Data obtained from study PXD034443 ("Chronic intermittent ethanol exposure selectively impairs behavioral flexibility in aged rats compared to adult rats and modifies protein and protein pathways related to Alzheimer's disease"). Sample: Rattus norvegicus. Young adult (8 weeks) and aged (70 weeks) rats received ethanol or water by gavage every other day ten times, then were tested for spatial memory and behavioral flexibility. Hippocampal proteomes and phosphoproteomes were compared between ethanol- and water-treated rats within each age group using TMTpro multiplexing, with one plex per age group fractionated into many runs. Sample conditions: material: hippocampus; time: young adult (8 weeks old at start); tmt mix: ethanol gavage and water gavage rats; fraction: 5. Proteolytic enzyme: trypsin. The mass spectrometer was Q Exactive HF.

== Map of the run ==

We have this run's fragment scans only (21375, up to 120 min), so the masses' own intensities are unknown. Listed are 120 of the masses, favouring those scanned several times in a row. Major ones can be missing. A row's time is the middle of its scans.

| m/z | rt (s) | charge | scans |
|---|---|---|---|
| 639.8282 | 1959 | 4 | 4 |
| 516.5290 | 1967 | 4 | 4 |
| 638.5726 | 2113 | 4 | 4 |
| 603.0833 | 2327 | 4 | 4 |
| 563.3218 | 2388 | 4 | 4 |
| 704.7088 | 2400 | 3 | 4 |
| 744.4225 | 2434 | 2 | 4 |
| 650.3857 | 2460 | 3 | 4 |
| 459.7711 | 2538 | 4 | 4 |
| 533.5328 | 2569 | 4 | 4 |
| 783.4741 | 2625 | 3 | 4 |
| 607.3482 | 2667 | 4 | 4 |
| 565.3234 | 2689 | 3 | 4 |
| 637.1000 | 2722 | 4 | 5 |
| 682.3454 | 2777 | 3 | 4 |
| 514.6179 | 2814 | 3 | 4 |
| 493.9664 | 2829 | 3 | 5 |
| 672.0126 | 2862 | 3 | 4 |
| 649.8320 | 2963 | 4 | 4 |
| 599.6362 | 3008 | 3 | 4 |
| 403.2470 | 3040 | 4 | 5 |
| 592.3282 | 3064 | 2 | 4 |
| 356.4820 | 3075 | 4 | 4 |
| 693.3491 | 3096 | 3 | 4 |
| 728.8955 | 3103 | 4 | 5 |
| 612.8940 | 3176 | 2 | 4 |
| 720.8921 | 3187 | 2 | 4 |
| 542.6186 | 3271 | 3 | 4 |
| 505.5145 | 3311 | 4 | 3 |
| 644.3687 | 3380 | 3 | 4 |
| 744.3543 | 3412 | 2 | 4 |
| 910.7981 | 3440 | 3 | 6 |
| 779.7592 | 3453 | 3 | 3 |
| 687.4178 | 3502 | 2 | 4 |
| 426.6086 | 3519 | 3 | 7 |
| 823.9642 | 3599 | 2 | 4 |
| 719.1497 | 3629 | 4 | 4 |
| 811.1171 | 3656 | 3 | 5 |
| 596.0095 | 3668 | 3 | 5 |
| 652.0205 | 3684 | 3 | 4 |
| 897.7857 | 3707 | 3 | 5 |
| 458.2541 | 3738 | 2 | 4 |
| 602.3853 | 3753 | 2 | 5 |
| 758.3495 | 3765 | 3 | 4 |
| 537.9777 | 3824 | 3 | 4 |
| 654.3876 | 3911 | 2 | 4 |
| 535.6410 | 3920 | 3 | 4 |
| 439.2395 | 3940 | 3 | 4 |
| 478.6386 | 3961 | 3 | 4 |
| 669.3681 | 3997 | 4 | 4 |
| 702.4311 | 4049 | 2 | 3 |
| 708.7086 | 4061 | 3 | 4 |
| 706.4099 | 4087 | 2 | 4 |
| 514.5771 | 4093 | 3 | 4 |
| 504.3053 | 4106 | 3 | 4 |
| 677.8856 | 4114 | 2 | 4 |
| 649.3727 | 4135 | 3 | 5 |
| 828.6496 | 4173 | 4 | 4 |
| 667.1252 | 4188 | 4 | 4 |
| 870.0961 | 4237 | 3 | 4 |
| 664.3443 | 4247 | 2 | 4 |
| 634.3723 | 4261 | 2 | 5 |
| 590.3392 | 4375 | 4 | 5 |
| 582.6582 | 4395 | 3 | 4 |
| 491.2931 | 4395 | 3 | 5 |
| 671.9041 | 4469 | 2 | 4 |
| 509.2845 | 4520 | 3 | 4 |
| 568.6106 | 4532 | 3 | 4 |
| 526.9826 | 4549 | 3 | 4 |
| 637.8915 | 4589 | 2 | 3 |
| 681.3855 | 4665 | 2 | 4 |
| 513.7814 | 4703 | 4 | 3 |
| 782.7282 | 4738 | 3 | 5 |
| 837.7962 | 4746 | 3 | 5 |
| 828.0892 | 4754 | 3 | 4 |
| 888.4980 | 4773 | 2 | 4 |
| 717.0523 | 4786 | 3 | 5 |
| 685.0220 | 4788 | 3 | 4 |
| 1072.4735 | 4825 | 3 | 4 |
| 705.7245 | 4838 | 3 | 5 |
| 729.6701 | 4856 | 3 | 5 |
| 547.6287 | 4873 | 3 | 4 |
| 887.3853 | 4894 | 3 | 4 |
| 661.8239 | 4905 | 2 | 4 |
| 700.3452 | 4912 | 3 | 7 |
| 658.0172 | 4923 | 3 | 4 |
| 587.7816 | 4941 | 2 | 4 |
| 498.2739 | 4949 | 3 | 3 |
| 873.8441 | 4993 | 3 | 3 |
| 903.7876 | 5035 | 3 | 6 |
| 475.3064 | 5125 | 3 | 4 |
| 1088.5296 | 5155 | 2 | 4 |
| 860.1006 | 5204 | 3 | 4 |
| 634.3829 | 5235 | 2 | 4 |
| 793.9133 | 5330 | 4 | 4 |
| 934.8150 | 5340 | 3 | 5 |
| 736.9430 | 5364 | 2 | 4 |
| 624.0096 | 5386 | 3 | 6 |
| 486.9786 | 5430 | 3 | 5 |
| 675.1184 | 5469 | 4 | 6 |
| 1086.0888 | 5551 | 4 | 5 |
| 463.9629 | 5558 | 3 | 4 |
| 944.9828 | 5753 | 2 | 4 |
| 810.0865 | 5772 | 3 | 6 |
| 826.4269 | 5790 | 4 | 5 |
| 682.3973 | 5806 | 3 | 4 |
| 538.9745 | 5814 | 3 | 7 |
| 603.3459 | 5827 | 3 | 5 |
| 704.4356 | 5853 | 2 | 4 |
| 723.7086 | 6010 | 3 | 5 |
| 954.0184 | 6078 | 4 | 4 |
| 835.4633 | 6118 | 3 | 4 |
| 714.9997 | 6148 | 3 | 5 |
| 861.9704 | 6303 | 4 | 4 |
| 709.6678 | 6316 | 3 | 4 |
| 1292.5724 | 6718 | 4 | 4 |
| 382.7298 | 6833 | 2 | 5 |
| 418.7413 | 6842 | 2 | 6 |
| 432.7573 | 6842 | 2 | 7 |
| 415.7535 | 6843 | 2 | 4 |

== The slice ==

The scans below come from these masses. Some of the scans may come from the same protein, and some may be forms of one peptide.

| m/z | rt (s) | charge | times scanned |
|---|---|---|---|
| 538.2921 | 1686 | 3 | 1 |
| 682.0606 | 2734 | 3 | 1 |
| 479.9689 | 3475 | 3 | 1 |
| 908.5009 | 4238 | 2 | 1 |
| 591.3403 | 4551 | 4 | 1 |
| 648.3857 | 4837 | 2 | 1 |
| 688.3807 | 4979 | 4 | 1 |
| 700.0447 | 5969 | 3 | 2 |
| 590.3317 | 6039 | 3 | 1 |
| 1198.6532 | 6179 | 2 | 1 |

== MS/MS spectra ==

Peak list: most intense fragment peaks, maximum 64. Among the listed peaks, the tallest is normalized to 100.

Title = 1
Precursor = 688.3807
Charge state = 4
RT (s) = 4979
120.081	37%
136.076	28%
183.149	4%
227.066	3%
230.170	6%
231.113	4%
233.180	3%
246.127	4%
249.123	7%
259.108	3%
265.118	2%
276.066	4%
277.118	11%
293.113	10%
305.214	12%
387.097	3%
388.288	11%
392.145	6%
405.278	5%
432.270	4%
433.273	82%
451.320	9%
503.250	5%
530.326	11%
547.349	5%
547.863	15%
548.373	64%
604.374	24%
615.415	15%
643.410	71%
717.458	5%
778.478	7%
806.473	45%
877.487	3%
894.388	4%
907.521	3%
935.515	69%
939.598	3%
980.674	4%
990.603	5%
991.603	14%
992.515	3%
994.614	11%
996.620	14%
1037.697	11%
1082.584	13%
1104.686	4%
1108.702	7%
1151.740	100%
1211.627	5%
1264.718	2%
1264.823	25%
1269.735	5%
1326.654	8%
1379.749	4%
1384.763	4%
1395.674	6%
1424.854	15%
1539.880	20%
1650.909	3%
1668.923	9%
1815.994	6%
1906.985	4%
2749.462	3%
Proposed peptide: [+304.2071]-QPLYEFEDC[+57.0215]LGGGK[+304.2071]PK[+304.2071] (firm)
Fragment annotation:
| m/z | ion |
|---|---|
| 451.320 | y1 |
| 548.373 | y2 |
| 980.674 | y3 |
| 1037.697 | y4 |
| 547.863 | y5²⁺ |
| 1151.740 | y6 |
| 1264.823 | y7 |
| 1424.854 | y8 |
| 1539.880 | y9 |
| 1668.923 | y10 |
| 1815.994 | y11 |
| 433.273 | b1 |
| 530.326 | b2 |
| 643.410 | b3 |
| 806.473 | b4 |
| 935.515 | b5 |
| 1082.584 | b6 |
| 1211.627 | b7 |
| 1326.654 | b8 |
| 1650.909 | y10-H2O |
| 405.278 | a1 |
| 615.415 | a3 |
| 778.478 | a4 |
| 907.521 | a5 |
| 249.123 | int EF-CO |
| 259.108 | int EF-H2O |
| 265.118 | int YE-CO |
| 276.066 | int DC[+57.0215] |
| 277.118 | int EF |
| 293.113 | int YE |
| 392.145 | int FED |
| 503.250 | int PLYE |
| 547.349 | int GGK[+304.2071] |
| 604.374 | int GGGK[+304.2071] |
| 120.081 | Imm-F |
| 136.076 | Imm-Y |
| 305.214 | whole tag |

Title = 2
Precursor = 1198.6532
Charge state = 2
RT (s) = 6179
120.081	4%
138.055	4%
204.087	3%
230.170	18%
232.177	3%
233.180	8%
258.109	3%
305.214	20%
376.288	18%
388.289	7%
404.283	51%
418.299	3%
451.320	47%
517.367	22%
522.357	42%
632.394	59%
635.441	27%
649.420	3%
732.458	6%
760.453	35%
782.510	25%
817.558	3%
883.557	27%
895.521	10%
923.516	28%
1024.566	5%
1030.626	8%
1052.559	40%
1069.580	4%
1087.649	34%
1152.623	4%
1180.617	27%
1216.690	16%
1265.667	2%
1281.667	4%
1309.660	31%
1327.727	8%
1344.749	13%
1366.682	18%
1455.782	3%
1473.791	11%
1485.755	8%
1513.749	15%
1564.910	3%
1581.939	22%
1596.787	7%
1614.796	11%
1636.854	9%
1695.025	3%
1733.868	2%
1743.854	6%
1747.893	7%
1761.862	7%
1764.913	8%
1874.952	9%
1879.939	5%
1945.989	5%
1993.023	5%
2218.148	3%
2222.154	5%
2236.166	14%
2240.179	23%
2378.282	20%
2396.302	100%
Proposed peptide: [+304.2071]-VLDQYEQEGFTFLAK[+304.2071] (firm)
Fragment annotation:
| m/z | ion |
|---|---|
| 451.320 | y1 |
| 522.357 | y2 |
| 635.441 | y3 |
| 782.510 | y4 |
| 883.557 | y5 |
| 1030.626 | y6 |
| 1087.649 | y7 |
| 1216.690 | y8 |
| 1344.749 | y9 |
| 1473.791 | y10 |
| 1636.854 | y11 |
| 1764.913 | y12 |
| 1879.939 | y13 |
| 1993.023 | y14 |
| 404.283 | b1 |
| 517.367 | b2 |
| 632.394 | b3 |
| 760.453 | b4 |
| 923.516 | b5 |
| 1052.559 | b6 |
| 1180.617 | b7 |
| 1309.660 | b8 |
| 1366.682 | b9 |
| 1513.749 | b10 |
| 1614.796 | b11 |
| 1761.862 | b12 |
| 1874.952 | b13 |
| 1945.989 | b14 |
| 1327.727 | y9-NH3 |
| 1455.782 | y10-H2O |
| 1747.893 | y12-NH3 |
| 1596.787 | b11-H2O |
| 1743.854 | b12-H2O |
| 376.288 | a1 |
| 732.458 | a4 |
| 895.521 | a5 |
| 1024.566 | a6 |
| 1152.623 | a7 |
| 1281.667 | a8 |
| 1485.755 | a10 |
| 1733.868 | a12 |
| 2396.302 | precursor |
| 258.109 | int EQ |
| 120.081 | Imm-F |
| 305.214 | whole tag |

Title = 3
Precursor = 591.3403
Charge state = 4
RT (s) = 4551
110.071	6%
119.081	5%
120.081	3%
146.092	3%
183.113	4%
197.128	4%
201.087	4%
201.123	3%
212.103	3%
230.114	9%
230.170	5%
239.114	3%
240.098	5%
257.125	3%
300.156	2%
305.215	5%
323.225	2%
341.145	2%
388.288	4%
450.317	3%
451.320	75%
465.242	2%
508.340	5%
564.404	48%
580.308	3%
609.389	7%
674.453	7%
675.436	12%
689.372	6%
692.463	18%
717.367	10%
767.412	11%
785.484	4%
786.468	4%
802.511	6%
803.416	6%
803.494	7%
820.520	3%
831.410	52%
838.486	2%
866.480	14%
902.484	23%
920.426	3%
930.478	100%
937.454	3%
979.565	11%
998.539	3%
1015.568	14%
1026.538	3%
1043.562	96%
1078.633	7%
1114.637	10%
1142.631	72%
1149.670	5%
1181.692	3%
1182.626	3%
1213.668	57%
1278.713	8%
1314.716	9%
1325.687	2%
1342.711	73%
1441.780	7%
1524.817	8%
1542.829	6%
Proposed peptide: [+304.2071]-M[+15.9949]QHNVLVAEVTQQLK[+304.2071] (firm)
Fragment annotation:
| m/z | ion |
|---|---|
| 451.320 | y1 |
| 564.404 | y2 |
| 692.463 | y3 |
| 820.520 | y4 |
| 1149.670 | y7 |
| 580.308 | b2 |
| 717.367 | b3 |
| 831.410 | b4 |
| 930.478 | b5 |
| 1043.562 | b6 |
| 1142.631 | b7 |
| 1213.668 | b8 |
| 1342.711 | b9 |
| 1441.780 | b10 |
| 1542.829 | b11 |
| 674.453 | y3-H2O |
| 675.436 | y3-NH3 |
| 802.511 | y4-H2O |
| 803.494 | y4-NH3 |
| 767.412 | b4-CH4SO |
| 866.480 | b5-CH4SO |
| 979.565 | b6-CH4SO |
| 1026.538 | b6-NH3 |
| 1078.633 | b7-CH4SO |
| 1278.713 | b9-CH4SO |
| 1325.687 | b9-NH3 |
| 1524.817 | b11-H2O |
| 689.372 | a3 |
| 803.416 | a4 |
| 902.484 | a5 |
| 1015.568 | a6 |
| 1114.637 | a7 |
| 1314.716 | a9 |
| 183.113 | int VT-H2O |
| 201.087 | int AE |
| 201.123 | int VT |
| 212.103 | int TQ-H2O |
| 230.114 | int TQ |
| 257.125 | int QQ |
| 300.156 | int VAE |
| 110.071 | Imm-H |
| 305.215 | whole tag |

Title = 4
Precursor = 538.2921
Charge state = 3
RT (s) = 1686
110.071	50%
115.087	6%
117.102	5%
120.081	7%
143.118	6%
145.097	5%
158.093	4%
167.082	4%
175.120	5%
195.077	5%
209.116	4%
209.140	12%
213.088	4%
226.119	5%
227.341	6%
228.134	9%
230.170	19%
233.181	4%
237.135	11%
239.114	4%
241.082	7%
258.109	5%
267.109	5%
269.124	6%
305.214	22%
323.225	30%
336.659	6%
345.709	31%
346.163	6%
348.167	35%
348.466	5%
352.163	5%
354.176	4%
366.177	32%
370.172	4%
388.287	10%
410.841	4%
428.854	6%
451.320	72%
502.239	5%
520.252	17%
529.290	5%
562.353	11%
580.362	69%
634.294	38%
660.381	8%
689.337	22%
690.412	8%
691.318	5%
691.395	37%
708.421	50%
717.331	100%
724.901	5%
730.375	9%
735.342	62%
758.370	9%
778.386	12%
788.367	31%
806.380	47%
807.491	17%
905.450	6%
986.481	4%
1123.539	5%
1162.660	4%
Proposed peptide: HVEPGNTAVQEK[+304.2071] (firm)
Fragment annotation:
| m/z | ion |
|---|---|
| 451.320 | y1 |
| 580.362 | y2 |
| 708.421 | y3 |
| 807.491 | y4 |
| 237.135 | b2 |
| 366.177 | b3 |
| 520.252 | b5 |
| 634.294 | b6 |
| 735.342 | b7 |
| 806.380 | b8 |
| 905.450 | b9 |
| 562.353 | y2-H2O |
| 690.412 | y3-H2O |
| 691.395 | y3-NH3 |
| 345.709 | y3-H2O²⁺ |
| 348.167 | b3-H2O |
| 502.239 | b5-H2O |
| 717.331 | b7-H2O |
| 788.367 | b8-H2O |
| 209.140 | a2 |
| 778.386 | a8 |
| 228.134 | int VQ |
| 258.109 | int QE |
| 269.124 | int PGN |
| 370.172 | int PGNT |
| 110.071 | Imm-H |
| 305.214 | whole tag |

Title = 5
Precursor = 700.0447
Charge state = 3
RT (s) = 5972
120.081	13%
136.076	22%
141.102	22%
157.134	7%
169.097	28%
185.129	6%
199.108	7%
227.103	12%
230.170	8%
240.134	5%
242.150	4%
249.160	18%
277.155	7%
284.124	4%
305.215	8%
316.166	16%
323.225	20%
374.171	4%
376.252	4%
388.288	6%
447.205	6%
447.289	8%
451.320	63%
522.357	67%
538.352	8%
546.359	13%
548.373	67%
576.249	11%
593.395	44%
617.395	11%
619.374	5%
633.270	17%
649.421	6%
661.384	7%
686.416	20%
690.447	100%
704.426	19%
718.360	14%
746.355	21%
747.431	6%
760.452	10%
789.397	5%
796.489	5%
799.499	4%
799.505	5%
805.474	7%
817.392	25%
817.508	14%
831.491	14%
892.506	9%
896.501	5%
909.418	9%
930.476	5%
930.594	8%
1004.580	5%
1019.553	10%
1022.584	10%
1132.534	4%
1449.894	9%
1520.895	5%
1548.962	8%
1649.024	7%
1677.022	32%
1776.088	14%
Proposed peptide: LYPAFMEGIALSDPAAK[+304.2071] (firm)
Fragment annotation:
| m/z | ion |
|---|---|
| 451.320 | y1 |
| 522.357 | y2 |
| 593.395 | y3 |
| 690.447 | y4 |
| 805.474 | y5 |
| 892.506 | y6 |
| 277.155 | b2 |
| 909.418 | b8 |
| 249.160 | a2 |
| 240.134 | int PAA |
| 242.150 | int GIA |
| 284.124 | int DPA |
| 316.166 | int PAF |
| 447.205 | int PAFM |
| 576.249 | int PAFME |
| 633.270 | int PAFMEG |
| 120.081 | Imm-F |
| 136.076 | Imm-Y |
| 305.215 | whole tag |

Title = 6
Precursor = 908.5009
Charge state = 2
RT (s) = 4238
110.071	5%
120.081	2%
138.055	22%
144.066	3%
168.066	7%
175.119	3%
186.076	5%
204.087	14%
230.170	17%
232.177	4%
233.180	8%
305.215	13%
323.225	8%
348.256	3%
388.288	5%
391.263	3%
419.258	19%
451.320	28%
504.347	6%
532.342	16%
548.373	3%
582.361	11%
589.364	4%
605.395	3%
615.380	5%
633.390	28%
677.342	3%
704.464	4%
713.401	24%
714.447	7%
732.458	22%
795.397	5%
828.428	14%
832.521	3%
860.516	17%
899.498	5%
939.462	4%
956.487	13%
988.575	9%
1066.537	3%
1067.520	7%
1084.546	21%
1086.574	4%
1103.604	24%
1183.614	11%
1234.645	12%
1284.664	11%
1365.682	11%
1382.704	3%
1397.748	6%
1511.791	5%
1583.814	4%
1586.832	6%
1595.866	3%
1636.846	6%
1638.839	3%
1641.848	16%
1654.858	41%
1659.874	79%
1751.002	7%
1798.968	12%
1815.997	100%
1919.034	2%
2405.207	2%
Proposed peptide: [+304.2071]-NLTVQQDMMK[+304.2071] (firm)
Fragment annotation:
| m/z | ion |
|---|---|
| 451.320 | y1 |
| 582.361 | y2 |
| 713.401 | y3 |
| 828.428 | y4 |
| 956.487 | y5 |
| 1084.546 | y6 |
| 1183.614 | y7 |
| 1284.664 | y8 |
| 1397.748 | y9 |
| 419.258 | b1 |
| 532.342 | b2 |
| 633.390 | b3 |
| 732.458 | b4 |
| 860.516 | b5 |
| 988.575 | b6 |
| 1103.604 | b7 |
| 1234.645 | b8 |
| 1365.682 | b9 |
| 939.462 | y5-NH3 |
| 1066.537 | y6-H2O |
| 1067.520 | y6-NH3 |
| 615.380 | b3-H2O |
| 714.447 | b4-H2O |
| 1086.574 | b7-NH3 |
| 391.263 | a1 |
| 504.347 | a2 |
| 605.395 | a3 |
| 704.464 | a4 |
| 832.521 | a5 |
| 899.498 | precursor-H2O²⁺ |
| 1815.997 | precursor |
| 305.215 | whole tag |

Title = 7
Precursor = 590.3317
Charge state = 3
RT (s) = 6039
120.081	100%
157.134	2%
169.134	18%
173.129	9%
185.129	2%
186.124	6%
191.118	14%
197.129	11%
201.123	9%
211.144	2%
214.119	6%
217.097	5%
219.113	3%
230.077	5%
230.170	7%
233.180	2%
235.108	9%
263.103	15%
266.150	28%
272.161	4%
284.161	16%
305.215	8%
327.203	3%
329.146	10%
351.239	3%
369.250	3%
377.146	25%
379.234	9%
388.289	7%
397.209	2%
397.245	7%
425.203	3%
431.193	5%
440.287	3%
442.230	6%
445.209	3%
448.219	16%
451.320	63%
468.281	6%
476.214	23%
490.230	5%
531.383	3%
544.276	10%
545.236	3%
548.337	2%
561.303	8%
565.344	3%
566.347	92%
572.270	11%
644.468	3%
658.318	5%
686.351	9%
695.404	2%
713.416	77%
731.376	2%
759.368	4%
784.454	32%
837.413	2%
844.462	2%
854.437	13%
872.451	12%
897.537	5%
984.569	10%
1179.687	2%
Proposed peptide: FDNVLPVSLAFDK[+304.2071] (firm)
Fragment annotation:
| m/z | ion |
|---|---|
| 451.320 | y1 |
| 566.347 | y2 |
| 713.416 | y3 |
| 784.454 | y4 |
| 897.537 | y5 |
| 984.569 | y6 |
| 263.103 | b2 |
| 377.146 | b3 |
| 476.214 | b4 |
| 686.351 | b6 |
| 872.451 | b8 |
| 548.337 | y2-H2O |
| 695.404 | y3-H2O |
| 572.270 | b5-NH3 |
| 854.437 | b8-H2O |
| 235.108 | a2 |
| 448.219 | a4 |
| 844.462 | a8 |
| 157.134 | int LA-CO |
| 169.134 | int PV-CO |
| 173.129 | int SL-CO |
| 185.129 | int LA |
| 186.124 | int NV-CO |
| 191.118 | int AF-CO |
| 197.129 | int PV |
| 201.123 | int SL |
| 211.144 | int LP |
| 214.119 | int NV |
| 219.113 | int AF |
| 230.077 | int DN |
| 266.150 | int PVS-H2O |
| 272.161 | int SLA |
| 284.161 | int PVS |
| 327.203 | int NVL |
| 329.146 | int DNV |
| 397.245 | int LPVS |
| 442.230 | int DNVL |
| 468.281 | int PVSLA |
| 120.081 | Imm-F |
| 305.215 | whole tag |

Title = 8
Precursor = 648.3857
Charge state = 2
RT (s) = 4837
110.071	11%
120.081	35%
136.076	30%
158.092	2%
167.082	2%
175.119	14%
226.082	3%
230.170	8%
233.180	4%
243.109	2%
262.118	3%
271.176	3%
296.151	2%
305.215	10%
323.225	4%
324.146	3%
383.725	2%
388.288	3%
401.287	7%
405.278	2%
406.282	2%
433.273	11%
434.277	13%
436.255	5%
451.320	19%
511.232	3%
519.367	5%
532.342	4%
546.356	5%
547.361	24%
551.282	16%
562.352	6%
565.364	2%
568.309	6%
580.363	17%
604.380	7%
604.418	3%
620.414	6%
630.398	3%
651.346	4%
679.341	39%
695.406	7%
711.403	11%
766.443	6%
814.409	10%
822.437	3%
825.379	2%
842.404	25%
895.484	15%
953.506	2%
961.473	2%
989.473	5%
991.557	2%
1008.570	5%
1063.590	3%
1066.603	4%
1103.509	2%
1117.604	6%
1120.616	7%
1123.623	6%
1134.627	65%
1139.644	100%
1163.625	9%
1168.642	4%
Proposed peptide: [+304.2071]-GGLYAELIR (good)
Fragment annotation:
| m/z | ion |
|---|---|
| 175.119 | y1 |
| 401.287 | y3 |
| 532.342 | b3 |
| 695.406 | b4 |
| 766.443 | b5 |
| 895.484 | b6 |
| 1008.570 | b7 |
| 158.092 | y1-NH3 |
| 271.176 | y2-NH3 |
| 136.076 | Imm-Y |
| 305.215 | whole tag |

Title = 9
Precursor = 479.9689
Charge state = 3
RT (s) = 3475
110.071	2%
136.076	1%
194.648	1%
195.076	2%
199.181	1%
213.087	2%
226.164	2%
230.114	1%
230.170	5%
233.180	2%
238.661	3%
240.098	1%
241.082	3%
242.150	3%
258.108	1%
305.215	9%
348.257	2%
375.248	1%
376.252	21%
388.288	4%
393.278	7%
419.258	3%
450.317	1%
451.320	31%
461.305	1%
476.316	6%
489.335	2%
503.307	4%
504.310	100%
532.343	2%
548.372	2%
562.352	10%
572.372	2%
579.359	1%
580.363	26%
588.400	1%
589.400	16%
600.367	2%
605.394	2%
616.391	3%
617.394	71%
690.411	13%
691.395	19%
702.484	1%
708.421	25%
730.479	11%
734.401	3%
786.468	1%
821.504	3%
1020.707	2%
Proposed peptide: [+304.2071]-AQLIQEK[+304.2071] (fair); [+304.2071]-AQIIQEK[+304.2071] (speculative); [+304.2071]-AQLLQEK[+304.2071] (speculative)
The I/L forms fit the peaks equally well.
Fragment annotation (first sequence):
| m/z | ion |
|---|---|
| 451.320 | y1 |
| 226.164 | y1²⁺ |
| 580.363 | y2 |
| 708.421 | y3 |
| 821.504 | y4 |
| 376.252 | b1 |
| 504.310 | b2 |
| 617.394 | b3 |
| 730.479 | b4 |
| 562.352 | y2-H2O |
| 690.411 | y3-H2O |
| 691.395 | y3-NH3 |
| 600.367 | b3-NH3 |
| 348.257 | a1 |
| 476.316 | a2 |
| 589.400 | a3 |
| 702.484 | a4 |
| 230.114 | int QE-CO |
| 240.098 | int QE-H2O |
| 242.150 | int QL |
| 258.108 | int QE |
| 305.215 | whole tag |

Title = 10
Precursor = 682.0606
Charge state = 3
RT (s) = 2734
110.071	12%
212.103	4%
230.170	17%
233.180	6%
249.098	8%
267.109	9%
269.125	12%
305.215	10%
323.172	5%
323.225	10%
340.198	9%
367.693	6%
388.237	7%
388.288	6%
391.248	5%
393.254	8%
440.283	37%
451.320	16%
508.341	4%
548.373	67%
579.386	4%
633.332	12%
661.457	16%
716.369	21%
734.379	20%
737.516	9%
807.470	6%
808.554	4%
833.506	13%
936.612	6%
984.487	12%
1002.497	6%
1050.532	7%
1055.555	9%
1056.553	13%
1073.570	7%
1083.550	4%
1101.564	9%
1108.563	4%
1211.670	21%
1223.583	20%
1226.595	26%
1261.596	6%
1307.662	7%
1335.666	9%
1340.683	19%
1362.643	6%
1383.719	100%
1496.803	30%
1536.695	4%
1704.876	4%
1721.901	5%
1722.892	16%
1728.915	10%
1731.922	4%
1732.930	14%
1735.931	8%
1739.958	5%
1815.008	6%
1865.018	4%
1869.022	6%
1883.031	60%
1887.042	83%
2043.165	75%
Proposed peptide: [+304.2071]-K[+304.2071]AQC[+57.0215]DGDIPK[+304.2071] (firm)
Fragment annotation:
| m/z | ion |
|---|---|
| 451.320 | y1 |
| 548.373 | y2 |
| 661.457 | y3 |
| 833.506 | y5 |
| 1108.563 | y7 |
| 1307.662 | y9 |
| 737.516 | b1 |
| 808.554 | b2 |
| 936.612 | b3 |
| 1211.670 | b5 |
| 1383.719 | b7 |
| 1496.803 | b8 |
| 305.215 | whole tag |

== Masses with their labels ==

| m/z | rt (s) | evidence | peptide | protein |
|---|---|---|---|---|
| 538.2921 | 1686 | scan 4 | HVEPGNTAVQEK[+304.2071] | Hagh |
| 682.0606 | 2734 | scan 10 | [+304.2071]-K[+304.2071]AQC[+57.0215]DGDIPK[+304.2071] | Akap9 |
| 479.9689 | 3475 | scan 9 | [+304.2071]-AQLIQEK[+304.2071] (I or L uncertain) | Akap9 (or a close relative) |
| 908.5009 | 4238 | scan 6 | [+304.2071]-NLTVQQDMMK[+304.2071] | Hagh |
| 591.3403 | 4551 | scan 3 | [+304.2071]-M[+15.9949]QHNVLVAEVTQQLK[+304.2071] | Cul3 |
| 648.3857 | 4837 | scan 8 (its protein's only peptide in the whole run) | [+304.2071]-GGLYAELIR | Abcb8 (rests on one peptide) |
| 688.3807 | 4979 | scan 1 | [+304.2071]-QPLYEFEDC[+57.0215]LGGGK[+304.2071]PK[+304.2071] | Atg7 |
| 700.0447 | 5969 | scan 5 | LYPAFMEGIALSDPAAK[+304.2071] | Abr |
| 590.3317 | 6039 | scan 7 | FDNVLPVSLAFDK[+304.2071] | Atg7 |
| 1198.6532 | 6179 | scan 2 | [+304.2071]-VLDQYEQEGFTFLAK[+304.2071] | Atg7 |

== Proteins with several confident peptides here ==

- Scans 1, 2 and 7: 3 peptides of Ubiquitin-like modifier-activating enzyme ATG7 (Atg7, Q641Y5). These scans cover residues 394-409, 628-640 and 648-662 of its 698 residues.
- Scans 4 and 6: 2 peptides of Hydroxyacylglutathione hydrolase, mitochondrial (Hagh, O35952). These scans cover residues 42-51 and 234-245 of its 309 residues.
- Scans 9 and 10: 2 peptides of A-kinase anchoring protein 9 (Akap9, A0A0G2K548). These scans cover residues 24-33 and 2249-2255 of its 3847 residues. 1 of the peptides could also come from a close relative.